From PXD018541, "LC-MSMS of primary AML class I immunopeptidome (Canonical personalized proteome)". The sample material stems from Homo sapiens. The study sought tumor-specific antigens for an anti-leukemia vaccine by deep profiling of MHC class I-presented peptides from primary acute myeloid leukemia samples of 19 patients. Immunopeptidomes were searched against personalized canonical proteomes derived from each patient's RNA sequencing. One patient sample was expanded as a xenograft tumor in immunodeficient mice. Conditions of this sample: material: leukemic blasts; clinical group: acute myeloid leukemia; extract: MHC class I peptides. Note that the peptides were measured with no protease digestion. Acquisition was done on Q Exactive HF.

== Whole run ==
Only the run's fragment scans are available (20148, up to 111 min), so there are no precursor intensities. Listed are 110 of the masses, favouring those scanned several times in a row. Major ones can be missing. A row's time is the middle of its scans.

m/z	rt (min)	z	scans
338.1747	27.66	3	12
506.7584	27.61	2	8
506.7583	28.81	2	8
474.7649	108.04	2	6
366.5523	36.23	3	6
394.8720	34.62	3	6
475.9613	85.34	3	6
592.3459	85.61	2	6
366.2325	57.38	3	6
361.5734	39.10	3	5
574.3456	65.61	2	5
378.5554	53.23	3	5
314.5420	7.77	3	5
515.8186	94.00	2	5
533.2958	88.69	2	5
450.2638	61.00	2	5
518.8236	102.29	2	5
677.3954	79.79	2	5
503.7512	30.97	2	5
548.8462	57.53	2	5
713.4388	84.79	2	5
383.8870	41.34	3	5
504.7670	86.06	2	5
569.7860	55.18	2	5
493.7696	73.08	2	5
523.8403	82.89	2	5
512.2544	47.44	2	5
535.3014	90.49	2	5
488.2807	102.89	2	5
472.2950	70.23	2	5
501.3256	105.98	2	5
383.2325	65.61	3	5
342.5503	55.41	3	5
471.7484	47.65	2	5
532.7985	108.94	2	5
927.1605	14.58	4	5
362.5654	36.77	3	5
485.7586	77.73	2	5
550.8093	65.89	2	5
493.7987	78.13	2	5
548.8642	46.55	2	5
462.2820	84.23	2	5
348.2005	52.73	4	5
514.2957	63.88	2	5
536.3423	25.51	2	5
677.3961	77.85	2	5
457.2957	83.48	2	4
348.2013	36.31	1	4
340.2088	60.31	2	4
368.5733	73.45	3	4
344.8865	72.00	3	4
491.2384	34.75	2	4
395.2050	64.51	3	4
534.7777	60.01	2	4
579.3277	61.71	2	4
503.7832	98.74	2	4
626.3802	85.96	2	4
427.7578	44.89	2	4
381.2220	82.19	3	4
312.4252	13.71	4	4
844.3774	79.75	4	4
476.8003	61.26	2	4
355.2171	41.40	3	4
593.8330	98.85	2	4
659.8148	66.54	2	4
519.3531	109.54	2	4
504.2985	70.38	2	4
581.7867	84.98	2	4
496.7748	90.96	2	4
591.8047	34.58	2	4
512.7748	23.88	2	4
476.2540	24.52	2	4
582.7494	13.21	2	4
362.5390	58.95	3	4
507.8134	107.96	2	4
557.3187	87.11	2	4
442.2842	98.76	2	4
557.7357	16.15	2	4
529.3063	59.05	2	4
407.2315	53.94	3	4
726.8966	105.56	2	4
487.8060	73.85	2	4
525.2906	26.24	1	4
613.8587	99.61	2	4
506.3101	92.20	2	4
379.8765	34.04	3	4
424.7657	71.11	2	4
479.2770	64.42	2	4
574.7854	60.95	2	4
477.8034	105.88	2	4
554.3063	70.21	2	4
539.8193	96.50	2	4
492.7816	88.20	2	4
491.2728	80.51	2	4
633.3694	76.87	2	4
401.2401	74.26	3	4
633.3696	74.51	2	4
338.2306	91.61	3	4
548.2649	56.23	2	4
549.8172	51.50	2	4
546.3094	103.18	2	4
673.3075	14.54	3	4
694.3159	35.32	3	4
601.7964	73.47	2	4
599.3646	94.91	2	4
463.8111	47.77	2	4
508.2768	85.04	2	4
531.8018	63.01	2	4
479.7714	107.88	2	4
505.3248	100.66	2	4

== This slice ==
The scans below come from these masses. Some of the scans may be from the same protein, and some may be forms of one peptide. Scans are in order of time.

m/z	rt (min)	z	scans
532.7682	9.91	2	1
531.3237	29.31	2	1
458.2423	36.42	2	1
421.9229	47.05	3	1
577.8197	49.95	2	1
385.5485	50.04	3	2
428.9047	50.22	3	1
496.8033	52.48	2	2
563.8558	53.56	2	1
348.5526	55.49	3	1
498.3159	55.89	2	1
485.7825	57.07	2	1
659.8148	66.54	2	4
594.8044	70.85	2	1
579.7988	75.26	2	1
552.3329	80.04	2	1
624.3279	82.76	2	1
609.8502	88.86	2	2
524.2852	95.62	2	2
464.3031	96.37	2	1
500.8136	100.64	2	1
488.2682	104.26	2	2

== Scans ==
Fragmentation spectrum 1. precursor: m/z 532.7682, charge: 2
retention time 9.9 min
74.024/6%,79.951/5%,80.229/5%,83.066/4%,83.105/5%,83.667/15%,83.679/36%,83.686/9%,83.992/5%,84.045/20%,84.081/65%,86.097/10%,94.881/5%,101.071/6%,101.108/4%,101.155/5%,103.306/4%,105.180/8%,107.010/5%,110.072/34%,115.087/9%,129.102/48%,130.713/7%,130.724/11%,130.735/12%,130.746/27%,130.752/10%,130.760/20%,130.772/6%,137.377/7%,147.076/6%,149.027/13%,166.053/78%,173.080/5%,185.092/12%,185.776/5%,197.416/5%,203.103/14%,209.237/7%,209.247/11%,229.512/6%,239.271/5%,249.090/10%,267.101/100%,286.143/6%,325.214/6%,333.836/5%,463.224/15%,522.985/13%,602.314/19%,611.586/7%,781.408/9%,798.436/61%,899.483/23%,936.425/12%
Suggested sequence: KSKEEPVTM[Oxidation], very high
Protein: E3 ubiquitin-protein ligase RNF130 (RNF130, Q86XS8)
Assigned peaks: 267.101 y2 | 166.053 y1 | 84.081 immonium K-NH3 | 798.436 b7 | 899.483 b8 | 84.045 immonium E-H2O | 602.314 b5 | 463.224 y4 | 203.103 y2-CH4SO | 249.090 y2-H2O | 781.408 b7-NH3 | 101.108 a1

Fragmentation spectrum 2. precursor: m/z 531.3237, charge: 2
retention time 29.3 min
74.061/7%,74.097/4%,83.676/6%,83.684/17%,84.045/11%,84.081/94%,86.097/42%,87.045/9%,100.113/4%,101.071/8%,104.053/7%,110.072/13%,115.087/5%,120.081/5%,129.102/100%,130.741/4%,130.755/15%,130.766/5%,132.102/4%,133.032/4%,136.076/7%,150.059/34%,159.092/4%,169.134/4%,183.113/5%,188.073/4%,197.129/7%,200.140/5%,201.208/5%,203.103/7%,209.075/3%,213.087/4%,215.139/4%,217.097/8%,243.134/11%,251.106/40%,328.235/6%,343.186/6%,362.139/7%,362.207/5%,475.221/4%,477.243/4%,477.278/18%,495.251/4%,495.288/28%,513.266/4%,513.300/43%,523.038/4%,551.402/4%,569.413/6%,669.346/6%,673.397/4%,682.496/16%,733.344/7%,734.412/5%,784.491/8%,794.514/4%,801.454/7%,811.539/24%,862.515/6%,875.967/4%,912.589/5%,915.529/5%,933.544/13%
Suggested sequence: KAKKIIETM, very high
Protein: Kinesin-like protein KIF20B (KIF20B, Q96Q89)
Assigned peaks: 84.081 immonium K-NH3 | 86.097 immonium L/I | 251.106 y2 | 150.059 y1 | 811.539 b7 | 682.496 b6 | 933.544 y8 | 84.045 immonium E-H2O | 74.061 immonium T | 104.053 immonium M | 362.139 y3-H2O | 569.413 b5 | 862.515 y7 | 328.235 b3 | 912.589 b8 | 183.113 b2-NH3 | 915.529 y8-H2O | 734.412 y6 | 200.140 b2 | 794.514 b7-NH3 | 475.221 y4-H2O | 551.402 b5-H2O

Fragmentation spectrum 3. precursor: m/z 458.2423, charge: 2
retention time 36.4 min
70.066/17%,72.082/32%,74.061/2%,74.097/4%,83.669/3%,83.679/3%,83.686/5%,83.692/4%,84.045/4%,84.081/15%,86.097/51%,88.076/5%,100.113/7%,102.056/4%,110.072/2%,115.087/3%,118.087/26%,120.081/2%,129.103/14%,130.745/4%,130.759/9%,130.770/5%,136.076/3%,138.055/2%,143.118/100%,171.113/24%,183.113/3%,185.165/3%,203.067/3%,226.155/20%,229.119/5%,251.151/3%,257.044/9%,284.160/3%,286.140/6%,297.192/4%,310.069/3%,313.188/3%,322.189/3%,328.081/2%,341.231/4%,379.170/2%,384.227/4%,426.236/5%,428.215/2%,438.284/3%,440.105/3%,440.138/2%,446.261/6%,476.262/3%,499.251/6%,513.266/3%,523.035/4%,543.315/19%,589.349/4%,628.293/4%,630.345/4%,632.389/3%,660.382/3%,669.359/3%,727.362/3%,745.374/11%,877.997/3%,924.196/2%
Suggested sequence: GLDSPKAEV, very high
Protein: E3 ubiquitin-protein ligase RNF130 (RNF130, Q86XS8)
Assigned peaks: 143.118 a2 | 86.097 immonium L/I | 72.082 immonium V | 118.087 y1 | 171.113 b2 | 226.155 int PK | 543.315 y5 | 70.066 immonium P | 84.081 immonium K-NH3 | 745.374 y7 | 446.261 y4 | 286.140 b3 | 229.119 y2-H2O | 426.236 int PKAE | 630.345 y6 | 102.056 immonium E | 84.045 immonium E-H2O | 297.192 int PKA | 384.227 int SPKA | 203.067 int DS | 313.188 int SPK | 669.359 b7 | 727.362 y7-H2O | 428.215 int DSPK

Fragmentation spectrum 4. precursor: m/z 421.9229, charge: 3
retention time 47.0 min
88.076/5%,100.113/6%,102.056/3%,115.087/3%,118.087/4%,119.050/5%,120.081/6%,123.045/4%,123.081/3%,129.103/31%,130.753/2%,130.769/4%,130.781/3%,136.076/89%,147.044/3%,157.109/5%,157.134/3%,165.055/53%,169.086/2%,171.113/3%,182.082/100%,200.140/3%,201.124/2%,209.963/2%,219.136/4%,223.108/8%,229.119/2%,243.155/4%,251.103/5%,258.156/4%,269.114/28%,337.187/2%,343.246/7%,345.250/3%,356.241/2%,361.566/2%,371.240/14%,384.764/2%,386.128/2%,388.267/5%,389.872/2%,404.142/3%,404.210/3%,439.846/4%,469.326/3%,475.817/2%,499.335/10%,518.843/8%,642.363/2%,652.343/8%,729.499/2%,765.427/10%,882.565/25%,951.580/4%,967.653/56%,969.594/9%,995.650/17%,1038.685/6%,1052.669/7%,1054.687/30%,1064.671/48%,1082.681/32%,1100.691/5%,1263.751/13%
Suggested sequence: RTIKIRNISY, very high
Protein: Leucine-rich repeat-containing protein 58 (LRRC58, Q96CX6)
Assigned peaks: 182.082 y1 | 136.076 immonium Y | 967.653 a8 | 1064.671 b9-H2O | 1082.681 b9 | 1054.687 a9 | 269.114 y2 | 882.565 b7 | 995.650 b8 | 371.240 b3 | 1263.751 parent | 765.427 y6 | 499.335 b4 | 652.343 y5 | 343.246 a3 | 251.103 y2-H2O | 258.156 b2 | 201.124 int IS | 384.764 b6 2+

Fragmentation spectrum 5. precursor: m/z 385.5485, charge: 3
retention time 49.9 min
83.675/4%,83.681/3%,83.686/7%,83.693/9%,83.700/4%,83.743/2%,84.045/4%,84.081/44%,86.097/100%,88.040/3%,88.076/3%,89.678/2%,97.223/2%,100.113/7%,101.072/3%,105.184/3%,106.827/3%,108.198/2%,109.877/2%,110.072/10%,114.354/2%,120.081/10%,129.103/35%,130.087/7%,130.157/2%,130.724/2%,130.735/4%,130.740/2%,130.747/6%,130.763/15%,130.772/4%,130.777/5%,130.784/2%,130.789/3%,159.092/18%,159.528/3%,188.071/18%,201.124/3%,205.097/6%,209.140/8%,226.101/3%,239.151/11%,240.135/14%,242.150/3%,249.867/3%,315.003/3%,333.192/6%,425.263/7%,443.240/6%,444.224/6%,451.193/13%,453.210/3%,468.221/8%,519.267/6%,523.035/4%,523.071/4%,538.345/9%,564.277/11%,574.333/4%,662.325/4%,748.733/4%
Suggested sequence: KSHDLIQKW, very high
Protein: Choline-phosphate cytidylyltransferase B (PCYT1B, Q9Y5K3)
Assigned peaks: 86.097 immonium L/I | 84.081 immonium K-NH3 | 159.092 immonium W | 451.193 b4-NH3 | 564.277 b5-NH3 | 110.072 immonium H | 468.221 b4 | 443.240 y3-H2O | 205.097 y1 | 444.224 y3-NH3 | 333.192 y2 | 84.045 immonium Q-NH3 | 574.333 y4 | 101.072 immonium Q | 453.210 int SHDL | 226.101 b4-NH3 2+ | 88.040 immonium D

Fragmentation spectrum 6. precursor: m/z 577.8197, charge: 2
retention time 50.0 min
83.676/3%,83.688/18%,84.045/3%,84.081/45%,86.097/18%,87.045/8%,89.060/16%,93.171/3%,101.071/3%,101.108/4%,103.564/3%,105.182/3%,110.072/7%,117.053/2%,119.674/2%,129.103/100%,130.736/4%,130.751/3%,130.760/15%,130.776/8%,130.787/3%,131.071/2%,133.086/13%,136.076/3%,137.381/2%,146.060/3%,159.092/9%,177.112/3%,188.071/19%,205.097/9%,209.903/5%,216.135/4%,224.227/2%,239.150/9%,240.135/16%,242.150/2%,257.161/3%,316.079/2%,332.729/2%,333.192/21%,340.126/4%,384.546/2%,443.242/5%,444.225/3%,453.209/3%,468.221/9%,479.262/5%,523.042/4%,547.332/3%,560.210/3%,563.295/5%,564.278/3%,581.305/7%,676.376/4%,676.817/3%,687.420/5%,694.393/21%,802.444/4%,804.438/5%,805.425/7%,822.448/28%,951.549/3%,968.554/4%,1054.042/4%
The same neutral mass as scan 5, in a different charge state and at about the same time. Recurring here: scan 5's b4, y1 and y2.
Suggested sequence: KSHDLIQKW, very high
Protein: Choline-phosphate cytidylyltransferase B (PCYT1B, Q9Y5K3)
Assigned peaks: 84.081 immonium K-NH3 | 822.448 b7 | 694.393 b6 | 333.192 y2 | 86.097 immonium L/I | 468.221 b4 | 205.097 y1 | 159.092 immonium W | 110.072 immonium H | 805.425 b7-NH3 | 581.305 b5 | 563.295 b5-H2O | 687.420 y5 | 804.438 b7-H2O | 479.262 int HDLI | 443.242 y3-H2O | 216.135 b2 | 676.376 b6-H2O | 340.126 int SHD | 802.444 y6 | 101.108 a1 | 444.225 y3-NH3 | 453.209 int SHDL | 564.278 b5-NH3 | 101.071 immonium Q | 84.045 immonium Q-NH3

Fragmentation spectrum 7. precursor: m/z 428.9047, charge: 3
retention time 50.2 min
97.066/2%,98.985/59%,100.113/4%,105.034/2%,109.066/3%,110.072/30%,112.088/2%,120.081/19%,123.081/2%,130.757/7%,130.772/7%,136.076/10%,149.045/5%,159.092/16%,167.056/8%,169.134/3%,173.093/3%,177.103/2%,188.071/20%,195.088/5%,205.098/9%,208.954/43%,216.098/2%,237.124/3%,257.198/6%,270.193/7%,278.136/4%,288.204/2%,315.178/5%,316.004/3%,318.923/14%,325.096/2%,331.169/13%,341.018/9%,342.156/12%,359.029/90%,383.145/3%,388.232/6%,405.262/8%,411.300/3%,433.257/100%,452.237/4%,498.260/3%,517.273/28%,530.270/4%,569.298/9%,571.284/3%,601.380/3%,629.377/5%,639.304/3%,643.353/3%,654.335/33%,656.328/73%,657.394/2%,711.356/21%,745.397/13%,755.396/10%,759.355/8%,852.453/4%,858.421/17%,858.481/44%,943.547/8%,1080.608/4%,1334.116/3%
Suggested sequence: RLYPVSARHW, very high
Protein: V-type proton ATPase subunit S1 (ATP6AP1, Q15904)
Assigned peaks: 433.257 b3 | 656.328 y5 | 110.072 immonium H | 159.092 immonium W | 342.156 y2 | 136.076 immonium Y | 755.396 y6 | 205.098 y1 | 569.298 y4 | 943.547 b8 | 405.262 a3 | 270.193 b2 | 315.178 int SAR | 629.377 b5 | 1080.608 b9 | 452.237 int SARH | 852.453 y7 | 639.304 y5-NH3 | 498.260 y3 | 601.380 a5 | 112.088 immonium R-NH3

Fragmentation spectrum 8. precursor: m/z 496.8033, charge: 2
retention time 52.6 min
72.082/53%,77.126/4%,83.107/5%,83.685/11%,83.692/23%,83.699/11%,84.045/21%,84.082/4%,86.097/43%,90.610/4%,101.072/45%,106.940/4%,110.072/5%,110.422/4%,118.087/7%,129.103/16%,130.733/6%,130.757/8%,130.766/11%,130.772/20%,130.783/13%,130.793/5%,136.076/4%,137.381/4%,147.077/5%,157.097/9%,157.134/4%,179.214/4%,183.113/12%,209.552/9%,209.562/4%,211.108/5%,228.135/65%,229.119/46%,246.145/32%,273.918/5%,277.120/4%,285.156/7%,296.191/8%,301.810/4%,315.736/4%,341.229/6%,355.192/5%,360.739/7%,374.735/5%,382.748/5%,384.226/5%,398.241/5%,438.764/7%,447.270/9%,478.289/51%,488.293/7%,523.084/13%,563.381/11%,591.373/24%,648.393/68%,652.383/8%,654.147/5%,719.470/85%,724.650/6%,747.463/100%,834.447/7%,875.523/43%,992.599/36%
Suggested sequence: RLAHLGVQV, very high
Protein: Dolichyl-diphosphooligosaccharide--protein glycosyltransferase subunit 1 (RPN1, P04843)
Assigned peaks: 747.463 b7 | 719.470 a7 | 648.393 b6 | 228.135 y2-H2O | 72.082 immonium V | 478.289 b4 | 229.119 y2-NH3 | 101.072 immonium Q | 875.523 b8 | 86.097 immonium L/I | 992.599 parent | 246.145 y2 | 591.373 b5 | 84.045 immonium Q-NH3 | 129.103 int GV-CO | 563.381 a5 | 157.097 int GV | 296.191 b5 2+ | 652.383 y6 | 488.293 parent-NH3 2+ | 118.087 y1 | 285.156 int GVQ | 341.229 b3 | 398.241 int LGVQ | 110.072 immonium H | 384.226 y4-H2O

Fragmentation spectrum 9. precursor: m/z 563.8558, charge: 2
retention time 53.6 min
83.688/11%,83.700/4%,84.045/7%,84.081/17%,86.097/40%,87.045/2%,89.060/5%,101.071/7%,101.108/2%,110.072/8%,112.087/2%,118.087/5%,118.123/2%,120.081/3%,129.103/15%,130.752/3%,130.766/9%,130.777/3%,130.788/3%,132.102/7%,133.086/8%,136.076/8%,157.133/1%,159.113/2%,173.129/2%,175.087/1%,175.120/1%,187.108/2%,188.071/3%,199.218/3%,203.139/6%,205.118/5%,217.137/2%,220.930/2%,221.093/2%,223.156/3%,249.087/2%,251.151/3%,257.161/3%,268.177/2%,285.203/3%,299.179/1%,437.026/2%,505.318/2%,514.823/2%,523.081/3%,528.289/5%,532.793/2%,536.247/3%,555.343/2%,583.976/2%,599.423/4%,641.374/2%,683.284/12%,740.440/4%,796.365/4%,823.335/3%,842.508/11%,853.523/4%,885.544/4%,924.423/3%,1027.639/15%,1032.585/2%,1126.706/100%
Suggested sequence: KRNELVIRV, very high
Protein: Glucose-6-phosphate 1-dehydrogenase (G6PD, P11413)
Assigned peaks: 1126.706 parent | 86.097 immonium L/I | 84.081 immonium K-NH3 | 842.508 y7 | 84.045 immonium E-H2O | 528.289 b4 | 118.087 y1 | 599.423 y5 | 853.523 b7 | 740.440 b6 | 257.161 y2-NH3 | 285.203 b2 | 505.318 b8 2+ | 555.343 parent-NH3 2+ | 268.177 b2-NH3 | 641.374 b5 | 112.087 immonium R-NH3 | 101.108 a1

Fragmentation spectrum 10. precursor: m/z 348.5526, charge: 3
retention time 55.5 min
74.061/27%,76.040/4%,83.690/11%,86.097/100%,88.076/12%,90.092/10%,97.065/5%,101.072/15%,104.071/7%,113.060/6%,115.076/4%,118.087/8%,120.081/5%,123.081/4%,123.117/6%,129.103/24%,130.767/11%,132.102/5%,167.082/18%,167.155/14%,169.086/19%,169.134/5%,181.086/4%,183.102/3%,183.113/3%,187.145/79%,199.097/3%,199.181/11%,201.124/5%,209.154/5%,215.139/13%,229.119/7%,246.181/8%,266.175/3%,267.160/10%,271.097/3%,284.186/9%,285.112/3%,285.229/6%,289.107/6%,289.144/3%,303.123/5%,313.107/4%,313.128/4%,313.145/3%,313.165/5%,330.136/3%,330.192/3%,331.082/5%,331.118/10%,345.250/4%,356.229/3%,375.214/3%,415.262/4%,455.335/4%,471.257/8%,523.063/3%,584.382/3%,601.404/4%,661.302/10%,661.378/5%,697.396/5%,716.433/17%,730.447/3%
Suggested sequence: TLLDQKVKV, very high
Protein: Sulfotransferase 1A1 (SULT1A1, P50225) (or a close relative)
Assigned peaks: 86.097 immonium L/I | 187.145 a2 | 74.061 a1 | 716.433 y6 | 101.072 immonium Q | 215.139 b2 | 118.087 y1 | 471.257 int DQKV | 246.181 y2 | 229.119 int LD | 201.124 int LD-CO | 601.404 y5 | 345.250 y3 | 455.335 y4-H2O | 415.262 y7 2+ | 356.229 int QKV | 584.382 y5-NH3

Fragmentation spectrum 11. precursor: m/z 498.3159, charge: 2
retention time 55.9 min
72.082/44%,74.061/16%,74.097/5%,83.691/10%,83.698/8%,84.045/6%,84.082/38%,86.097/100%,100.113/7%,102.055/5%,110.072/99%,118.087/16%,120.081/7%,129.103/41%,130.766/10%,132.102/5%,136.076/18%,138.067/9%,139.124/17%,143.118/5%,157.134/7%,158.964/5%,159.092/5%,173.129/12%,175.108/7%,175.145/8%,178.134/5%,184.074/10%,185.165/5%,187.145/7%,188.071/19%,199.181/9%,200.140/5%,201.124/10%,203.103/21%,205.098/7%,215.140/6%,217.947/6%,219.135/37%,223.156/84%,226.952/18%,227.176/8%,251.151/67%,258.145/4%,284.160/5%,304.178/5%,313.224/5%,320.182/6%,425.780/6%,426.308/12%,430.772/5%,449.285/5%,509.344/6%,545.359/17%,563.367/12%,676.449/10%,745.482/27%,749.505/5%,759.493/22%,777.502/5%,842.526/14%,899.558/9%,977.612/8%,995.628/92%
Suggested sequence: HIAKILTTV, very high
Protein: Protein CIP2A (CIP2A, Q8TCG1)
Assigned peaks: 86.097 immonium L/I | 110.072 immonium H | 995.628 parent | 223.156 a2 | 251.151 b2 | 72.082 immonium V | 84.082 immonium K-NH3 | 219.135 y2 | 745.482 y7 | 759.493 b7-H2O | 203.103 int TT | 545.359 b5-H2O | 118.087 y1 | 74.061 immonium T | 563.367 b5 | 426.308 int IAKI | 201.124 y2-H2O | 676.449 b6 | 199.181 int IL-CO | 227.176 int IL | 187.145 int LT-CO | 175.108 int TT-CO | 320.182 y3 | 215.140 int LT | 200.140 int AK | 430.772 b8-H2O 2+ | 749.505 a7 | 304.178 b3-H2O | 313.224 int IAK | 777.502 b7

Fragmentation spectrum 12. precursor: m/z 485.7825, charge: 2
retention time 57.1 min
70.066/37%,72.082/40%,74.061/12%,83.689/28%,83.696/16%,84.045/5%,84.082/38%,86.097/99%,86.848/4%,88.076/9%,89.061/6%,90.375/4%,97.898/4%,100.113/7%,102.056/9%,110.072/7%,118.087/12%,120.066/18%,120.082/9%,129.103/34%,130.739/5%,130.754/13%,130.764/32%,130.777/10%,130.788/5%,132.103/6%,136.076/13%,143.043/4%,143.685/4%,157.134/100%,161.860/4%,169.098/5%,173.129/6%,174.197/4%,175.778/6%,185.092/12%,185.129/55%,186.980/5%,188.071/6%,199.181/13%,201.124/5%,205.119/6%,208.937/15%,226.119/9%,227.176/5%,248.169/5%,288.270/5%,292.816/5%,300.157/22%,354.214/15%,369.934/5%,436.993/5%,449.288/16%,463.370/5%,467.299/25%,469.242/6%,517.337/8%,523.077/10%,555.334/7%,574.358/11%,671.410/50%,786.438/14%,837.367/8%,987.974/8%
Suggested sequence: ALDPGAKISV, very high
Protein: Dolichyl-diphosphooligosaccharide--protein glycosyltransferase subunit 1 (RPN1, P04843)
Assigned peaks: 157.134 a2 | 86.097 immonium L/I | 185.129 b2 | 671.410 y7 | 72.082 immonium V | 84.082 immonium K-NH3 | 70.066 immonium P | 467.299 int PGAKI | 300.157 b3 | 354.214 int PGAK | 786.438 y8 | 118.087 y1 | 574.358 y6 | 226.119 int PGA | 517.337 y5 | 173.129 int IS-CO | 205.119 y2 | 201.124 int IS

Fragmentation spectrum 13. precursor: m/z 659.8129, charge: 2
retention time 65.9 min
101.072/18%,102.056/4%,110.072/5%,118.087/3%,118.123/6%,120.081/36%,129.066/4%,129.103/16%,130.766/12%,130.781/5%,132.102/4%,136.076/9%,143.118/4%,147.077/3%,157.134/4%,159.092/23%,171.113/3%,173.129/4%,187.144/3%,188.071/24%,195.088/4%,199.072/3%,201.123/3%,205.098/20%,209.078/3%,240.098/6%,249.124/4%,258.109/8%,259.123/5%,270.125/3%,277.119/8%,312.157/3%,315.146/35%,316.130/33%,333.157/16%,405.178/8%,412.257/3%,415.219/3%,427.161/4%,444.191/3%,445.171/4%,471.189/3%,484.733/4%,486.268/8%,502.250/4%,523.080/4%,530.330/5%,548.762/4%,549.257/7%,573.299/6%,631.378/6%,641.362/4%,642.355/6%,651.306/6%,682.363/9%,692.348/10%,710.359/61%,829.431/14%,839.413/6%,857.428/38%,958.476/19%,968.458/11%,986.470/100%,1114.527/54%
Suggested sequence: ESLRSHFEQW, very high
Protein: Heterogeneous nuclear ribonucleoprotein A1 (HNRNPA1, P09651) (or a close relative)
Assigned peaks: 986.470 b8 | 710.359 b6 | 1114.527 b9 | 857.428 b7 | 120.081 immonium F | 315.146 y2-H2O | 316.130 y2-NH3 | 159.092 immonium W | 205.098 y1 | 958.476 a8 | 101.072 immonium Q | 333.157 y2 | 829.431 a7 | 968.458 b8-H2O | 692.348 b6-H2O | 682.363 a6 | 277.119 int FE | 258.109 int EQ | 405.178 int FEQ | 486.268 b4 | 549.257 b9-NH3 2+ | 573.299 b5 | 240.098 int EQ-H2O | 839.413 b7-H2O | 651.306 parent-NH3 2+ | 110.072 immonium H | 249.124 int FE-CO | 102.056 a1 | 484.733 b8-H2O 2+ | 548.762 b9-H2O 2+ | 173.129 int SL-CO | 445.171 y3-NH3 | 201.123 int SL | 312.157 b3-H2O | 444.191 y3-H2O | 199.072 b2-H2O

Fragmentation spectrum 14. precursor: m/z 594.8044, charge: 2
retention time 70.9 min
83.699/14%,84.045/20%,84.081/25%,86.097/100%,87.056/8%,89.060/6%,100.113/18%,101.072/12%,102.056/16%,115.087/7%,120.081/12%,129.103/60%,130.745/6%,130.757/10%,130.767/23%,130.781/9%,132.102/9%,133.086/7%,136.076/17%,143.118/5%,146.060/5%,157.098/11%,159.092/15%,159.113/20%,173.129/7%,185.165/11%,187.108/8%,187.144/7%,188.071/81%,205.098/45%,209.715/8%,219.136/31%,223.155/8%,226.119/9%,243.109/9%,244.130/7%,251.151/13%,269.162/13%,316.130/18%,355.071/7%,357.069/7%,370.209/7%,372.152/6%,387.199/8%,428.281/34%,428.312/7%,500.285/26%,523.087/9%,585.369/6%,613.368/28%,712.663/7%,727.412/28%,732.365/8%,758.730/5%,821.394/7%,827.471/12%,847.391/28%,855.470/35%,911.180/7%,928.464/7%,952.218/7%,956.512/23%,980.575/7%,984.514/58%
Suggested sequence: RTEILNQEW, very high
Protein: Histone-lysine N-methyltransferase EZH2 (EZH2, Q15910)
Assigned peaks: 86.097 immonium L/I | 984.514 b8 | 205.098 y1 | 855.470 b7 | 727.412 b6 | 613.368 b5 | 500.285 b4 | 956.512 a8 | 84.045 immonium E-H2O | 316.130 y2-H2O | 102.056 immonium E | 159.092 immonium W | 827.471 a7 | 101.072 immonium Q | 387.199 b3 | 87.056 immonium N | 585.369 a5 | 372.152 int NQE

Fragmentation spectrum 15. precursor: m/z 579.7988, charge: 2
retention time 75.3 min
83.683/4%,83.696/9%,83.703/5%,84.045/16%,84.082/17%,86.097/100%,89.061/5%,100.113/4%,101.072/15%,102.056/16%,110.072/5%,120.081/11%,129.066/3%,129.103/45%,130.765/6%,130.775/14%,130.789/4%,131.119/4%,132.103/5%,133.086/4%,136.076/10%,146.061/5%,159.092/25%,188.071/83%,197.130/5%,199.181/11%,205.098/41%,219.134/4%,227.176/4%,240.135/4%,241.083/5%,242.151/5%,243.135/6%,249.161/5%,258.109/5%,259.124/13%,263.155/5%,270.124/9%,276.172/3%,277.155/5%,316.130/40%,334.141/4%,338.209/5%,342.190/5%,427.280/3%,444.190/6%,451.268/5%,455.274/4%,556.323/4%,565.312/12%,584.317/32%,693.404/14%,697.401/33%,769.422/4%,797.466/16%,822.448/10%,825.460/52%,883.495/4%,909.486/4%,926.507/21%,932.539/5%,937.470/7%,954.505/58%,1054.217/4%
Suggested sequence: NARIELQEW, very high
Protein: Cleavage and polyadenylation specificity factor subunit 1 (CPSF1, Q10570)
Assigned peaks: 86.097 immonium L/I | 954.505 b8 | 825.460 b7 | 205.098 y1 | 316.130 y2-H2O | 697.401 b6 | 584.317 b5 | 159.092 immonium W | 926.507 a8 | 797.466 a7 | 84.045 immonium E-H2O | 102.056 immonium E | 101.072 immonium Q | 937.470 b8-NH3 | 243.135 int IE | 444.190 y3-H2O | 342.190 b3 | 258.109 int QE | 242.151 int LQ | 556.323 a5 | 455.274 b4 | 334.141 y2 | 219.134 b4-H2O 2+ | 427.280 a4

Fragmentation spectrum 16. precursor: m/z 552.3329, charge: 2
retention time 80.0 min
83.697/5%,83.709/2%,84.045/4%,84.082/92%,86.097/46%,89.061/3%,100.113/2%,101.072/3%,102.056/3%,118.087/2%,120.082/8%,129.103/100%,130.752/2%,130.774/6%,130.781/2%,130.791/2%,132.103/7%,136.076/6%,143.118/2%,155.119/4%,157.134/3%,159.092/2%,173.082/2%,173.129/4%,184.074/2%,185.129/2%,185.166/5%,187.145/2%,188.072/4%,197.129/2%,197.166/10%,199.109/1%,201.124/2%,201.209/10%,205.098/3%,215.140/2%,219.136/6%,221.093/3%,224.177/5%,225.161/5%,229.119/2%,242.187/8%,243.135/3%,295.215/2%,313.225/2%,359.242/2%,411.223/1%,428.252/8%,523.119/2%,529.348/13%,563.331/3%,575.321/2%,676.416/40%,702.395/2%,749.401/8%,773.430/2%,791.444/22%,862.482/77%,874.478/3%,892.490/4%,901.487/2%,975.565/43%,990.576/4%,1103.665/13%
Suggested sequence: KLADFGLARL, low or KLADFGLARI, very low or KIADFGLARL, very low
Leucine and isoleucine cannot be told apart here.
Protein: Cyclin-dependent kinase 12 (CDK12, Q9NYV4) (or a close relative)
Assigned peaks (top candidate): 84.082 immonium K-NH3 | 862.482 y8 | 86.097 immonium L/I | 975.565 y9 | 676.416 y6 | 791.444 y7 | 1103.665 parent | 529.348 y5 | 242.187 b2 | 120.082 immonium F | 428.252 b4 | 132.103 y1 | 225.161 b2-NH3 | 224.177 b2-H2O | 157.134 int LA-CO | 205.098 int FG | 575.321 b5 | 313.225 b3 | 185.129 int LA | 773.430 y7-H2O | 295.215 b3-H2O | 359.242 y3 | 411.223 b4-NH3

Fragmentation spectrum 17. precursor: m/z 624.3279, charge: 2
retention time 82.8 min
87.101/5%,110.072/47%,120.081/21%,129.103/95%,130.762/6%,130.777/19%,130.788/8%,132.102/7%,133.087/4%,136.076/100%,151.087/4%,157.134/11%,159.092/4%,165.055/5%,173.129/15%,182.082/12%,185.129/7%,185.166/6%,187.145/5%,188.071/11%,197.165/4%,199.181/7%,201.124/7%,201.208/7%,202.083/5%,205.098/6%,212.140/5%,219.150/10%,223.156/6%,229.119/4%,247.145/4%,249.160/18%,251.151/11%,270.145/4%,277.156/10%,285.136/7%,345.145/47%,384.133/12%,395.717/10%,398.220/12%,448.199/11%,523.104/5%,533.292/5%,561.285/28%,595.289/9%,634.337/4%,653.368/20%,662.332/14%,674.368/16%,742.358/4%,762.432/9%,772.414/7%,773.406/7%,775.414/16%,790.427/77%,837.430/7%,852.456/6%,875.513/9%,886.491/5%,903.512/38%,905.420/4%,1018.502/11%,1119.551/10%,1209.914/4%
Suggested sequence: KTLYFHIYY, very high
Protein: Protein TMED8 (TMED8, Q6PL24)
Assigned peaks: 136.076 immonium Y | 790.427 b6 | 110.072 immonium H | 345.145 y2 | 903.512 b7 | 561.285 int LYFH | 120.081 immonium F | 653.368 b5 | 249.160 int LY-CO | 398.220 int FHI | 182.082 y1 | 251.151 int HI | 448.199 int YFH | 1018.502 y7 | 277.156 int LY | 1119.551 y8 | 395.717 b6 2+ | 595.289 y4 | 875.513 a7 | 762.432 a6 | 773.406 b6-NH3 | 285.136 int FH | 772.414 b6-H2O | 223.156 int HI-CO | 212.140 b2-H2O | 886.491 b7-NH3 | 742.358 y5 | 905.420 y6

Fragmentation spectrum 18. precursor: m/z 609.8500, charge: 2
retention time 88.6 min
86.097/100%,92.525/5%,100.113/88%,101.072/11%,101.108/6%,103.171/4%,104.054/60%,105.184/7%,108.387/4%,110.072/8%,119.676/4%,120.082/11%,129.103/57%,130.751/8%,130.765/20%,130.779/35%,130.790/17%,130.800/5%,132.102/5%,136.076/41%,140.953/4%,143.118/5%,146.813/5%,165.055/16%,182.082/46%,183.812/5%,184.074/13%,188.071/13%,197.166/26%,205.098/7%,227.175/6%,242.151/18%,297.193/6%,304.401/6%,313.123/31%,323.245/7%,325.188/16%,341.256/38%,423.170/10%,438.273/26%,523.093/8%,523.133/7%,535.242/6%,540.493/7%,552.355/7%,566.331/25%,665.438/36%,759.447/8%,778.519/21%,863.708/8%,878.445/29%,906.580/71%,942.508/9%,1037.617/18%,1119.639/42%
Suggested sequence: KVLPGGILQMY, very high
Protein: Stonin-1 (STON1, Q9Y6Q2)
Assigned peaks: 86.097 immonium L/I | 906.580 b9 | 104.054 immonium M | 182.082 y1 | 136.076 immonium Y | 341.256 b3 | 665.438 b7 | 313.123 y2 | 878.445 y8 | 438.273 int PGGIL | 566.331 int PGGILQ | 778.519 b8 | 1037.617 b10 | 242.151 int LQ | 325.188 int LPGG | 101.072 immonium Q | 423.170 y3-H2O | 323.245 b3-H2O | 552.355 b6 | 101.108 a1 | 227.175 int IL

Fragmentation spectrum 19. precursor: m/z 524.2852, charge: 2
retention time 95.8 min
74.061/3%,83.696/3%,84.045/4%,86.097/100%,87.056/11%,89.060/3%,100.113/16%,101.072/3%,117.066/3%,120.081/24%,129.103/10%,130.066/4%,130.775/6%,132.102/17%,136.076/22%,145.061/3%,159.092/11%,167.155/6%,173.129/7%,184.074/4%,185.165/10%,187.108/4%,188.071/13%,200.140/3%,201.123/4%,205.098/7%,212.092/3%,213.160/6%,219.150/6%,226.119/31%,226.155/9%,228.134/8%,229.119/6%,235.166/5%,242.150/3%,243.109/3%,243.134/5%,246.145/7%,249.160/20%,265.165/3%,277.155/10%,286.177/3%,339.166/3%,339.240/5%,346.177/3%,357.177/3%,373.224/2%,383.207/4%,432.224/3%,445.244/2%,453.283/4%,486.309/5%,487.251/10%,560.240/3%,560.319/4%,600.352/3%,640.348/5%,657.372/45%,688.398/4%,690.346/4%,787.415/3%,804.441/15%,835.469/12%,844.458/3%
Suggested sequence: GSVFPKLNW, very high
Protein: Translation initiation factor eIF2 assembly protein (CDC123, O75794)
Assigned peaks: 86.097 immonium L/I | 657.372 y5 | 226.119 b3-H2O | 120.081 immonium F | 804.441 y6 | 159.092 immonium W | 87.056 immonium N | 226.155 int PK | 228.134 int LN | 205.098 y1 | 339.240 int PKL | 486.309 int FPKL | 640.348 y5-NH3 | 187.108 int SV | 453.283 int PKLN | 560.319 y4 | 200.140 int LN-CO | 787.415 y6-NH3 | 145.061 b2 | 117.066 a2 | 432.224 y3 | 373.224 int FPK

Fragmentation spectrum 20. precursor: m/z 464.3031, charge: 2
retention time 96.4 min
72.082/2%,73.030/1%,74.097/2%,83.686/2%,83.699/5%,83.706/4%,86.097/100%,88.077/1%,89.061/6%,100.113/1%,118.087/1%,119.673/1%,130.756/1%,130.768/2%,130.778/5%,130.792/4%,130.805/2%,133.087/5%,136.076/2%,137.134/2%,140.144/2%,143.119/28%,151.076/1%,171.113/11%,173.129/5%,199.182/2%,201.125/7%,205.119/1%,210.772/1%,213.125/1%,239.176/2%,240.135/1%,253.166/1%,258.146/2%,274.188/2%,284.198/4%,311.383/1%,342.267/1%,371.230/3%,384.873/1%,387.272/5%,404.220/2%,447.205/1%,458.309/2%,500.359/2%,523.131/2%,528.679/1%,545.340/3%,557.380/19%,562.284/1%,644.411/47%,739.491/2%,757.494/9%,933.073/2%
Suggested sequence: GLISGILRV, very high
Protein: TBC1 domain family member 15 (TBC1D15, Q8TC07)
Assigned peaks: 86.097 immonium L/I | 644.411 y6 | 143.119 a2 | 557.380 y5 | 171.113 b2 | 757.494 y7 | 201.125 int IS | 387.272 y3 | 173.129 int IS-CO | 284.198 b3 | 371.230 b4 | 72.082 immonium V | 500.359 y4 | 274.188 y2 | 258.146 int ISG | 739.491 y7-H2O | 118.087 y1 | 240.135 int ISG-H2O

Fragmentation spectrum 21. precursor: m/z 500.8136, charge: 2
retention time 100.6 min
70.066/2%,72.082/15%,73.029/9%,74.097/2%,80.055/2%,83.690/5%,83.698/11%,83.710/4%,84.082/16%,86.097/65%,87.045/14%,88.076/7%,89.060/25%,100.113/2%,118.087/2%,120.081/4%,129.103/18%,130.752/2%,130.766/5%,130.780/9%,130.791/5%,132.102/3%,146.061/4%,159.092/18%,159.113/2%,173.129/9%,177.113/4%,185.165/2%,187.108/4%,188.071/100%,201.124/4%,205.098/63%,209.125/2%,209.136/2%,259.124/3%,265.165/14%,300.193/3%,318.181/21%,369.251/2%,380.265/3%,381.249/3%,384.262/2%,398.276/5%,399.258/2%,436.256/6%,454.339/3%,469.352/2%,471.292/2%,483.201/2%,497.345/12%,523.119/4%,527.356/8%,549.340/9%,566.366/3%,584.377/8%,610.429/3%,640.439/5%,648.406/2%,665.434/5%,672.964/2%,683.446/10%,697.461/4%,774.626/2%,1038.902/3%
Suggested sequence: GVKLVSVLW, very high
Protein: Microcephalin (MCPH1, Q8NEM0)
Assigned peaks: 86.097 immonium L/I | 205.098 y1 | 318.181 y2 | 129.103 a2 | 159.092 immonium W | 84.082 immonium K-NH3 | 72.082 immonium V | 497.345 b5 | 683.446 b7 | 584.377 b6 | 665.434 b7-H2O | 398.276 b4 | 187.108 int VS | 380.265 b4-H2O | 300.193 int LVS | 381.249 b4-NH3 | 566.366 b6-H2O | 159.113 int VS-CO | 469.352 a5 | 399.258 int LVSV

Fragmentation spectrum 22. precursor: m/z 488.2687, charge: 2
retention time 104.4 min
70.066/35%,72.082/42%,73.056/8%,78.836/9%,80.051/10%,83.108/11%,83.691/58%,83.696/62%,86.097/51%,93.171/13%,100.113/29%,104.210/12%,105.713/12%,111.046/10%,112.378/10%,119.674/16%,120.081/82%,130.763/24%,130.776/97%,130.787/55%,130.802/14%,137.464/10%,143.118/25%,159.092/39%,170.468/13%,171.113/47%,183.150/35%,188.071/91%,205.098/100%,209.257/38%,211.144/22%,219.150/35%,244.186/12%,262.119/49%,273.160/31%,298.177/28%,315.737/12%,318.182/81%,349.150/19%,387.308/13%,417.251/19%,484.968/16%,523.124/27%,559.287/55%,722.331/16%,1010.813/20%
Suggested sequence: VAFVPISGW, very high
Protein: Elongation factor 1-alpha 1 (EEF1A1, P68104) (or a close relative)
Assigned peaks: 205.098 y1 | 120.081 immonium F | 318.182 b3 | 559.287 y5 | 86.097 immonium L/I | 262.119 y2 | 171.113 b2 | 72.082 immonium V | 159.092 immonium W | 70.066 immonium P | 183.150 int PI-CO | 298.177 int PIS | 143.118 a2 | 211.144 int PI | 349.150 y3 | 417.251 b4

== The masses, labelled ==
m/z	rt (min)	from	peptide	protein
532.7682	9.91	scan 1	KSKEEPVTM[Oxidation]	RNF130
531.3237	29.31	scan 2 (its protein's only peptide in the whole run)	KAKKIIETM	KIF20B (rests on one peptide)
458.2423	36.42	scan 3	GLDSPKAEV	RNF130
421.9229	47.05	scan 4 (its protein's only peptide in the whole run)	RTIKIRNISY	LRRC58 (rests on one peptide)
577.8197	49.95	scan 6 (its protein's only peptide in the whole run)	KSHDLIQKW	PCYT1B (rests on one peptide)
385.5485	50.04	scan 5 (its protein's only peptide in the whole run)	KSHDLIQKW	PCYT1B (rests on one peptide)
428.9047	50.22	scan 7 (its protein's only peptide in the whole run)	RLYPVSARHW	ATP6AP1 (rests on one peptide)
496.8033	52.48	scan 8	RLAHLGVQV	RPN1
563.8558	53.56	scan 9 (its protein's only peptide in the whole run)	KRNELVIRV	G6PD (rests on one peptide)
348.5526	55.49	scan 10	TLLDQKVKV	SULT1A1 (or a close relative)
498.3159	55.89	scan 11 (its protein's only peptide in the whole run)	HIAKILTTV	CIP2A (rests on one peptide)
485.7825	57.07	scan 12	ALDPGAKISV	RPN1
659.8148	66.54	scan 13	ESLRSHFEQW	HNRNPA1 (or a close relative)
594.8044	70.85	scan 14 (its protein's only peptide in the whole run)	RTEILNQEW	EZH2 (rests on one peptide)
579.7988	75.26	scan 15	NARIELQEW	CPSF1
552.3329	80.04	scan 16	KLADFGLARL (I or L uncertain)	CDK12 (or a close relative)
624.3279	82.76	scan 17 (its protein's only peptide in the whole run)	KTLYFHIYY	TMED8 (rests on one peptide)
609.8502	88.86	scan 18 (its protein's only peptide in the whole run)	KVLPGGILQMY	STON1 (rests on one peptide)
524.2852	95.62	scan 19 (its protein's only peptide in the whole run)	GSVFPKLNW	CDC123 (rests on one peptide)
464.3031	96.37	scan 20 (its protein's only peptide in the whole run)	GLISGILRV	TBC1D15 (rests on one peptide)
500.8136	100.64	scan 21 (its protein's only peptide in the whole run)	GVKLVSVLW	MCPH1 (rests on one peptide)
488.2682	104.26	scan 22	VAFVPISGW	EEF1A1 (or a close relative)

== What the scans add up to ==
- Scans 1 and 3: 2 peptides of E3 ubiquitin-protein ligase RNF130 (RNF130, Q86XS8). These scans cover residues 62-70 and 136-144 of its 419 residues.
- Scans 8 and 12: 2 peptides of Dolichyl-diphosphooligosaccharide--protein glycosyltransferase subunit 1 (RPN1, P04843). These scans cover residues 80-88 and 120-129 of its 607 residues.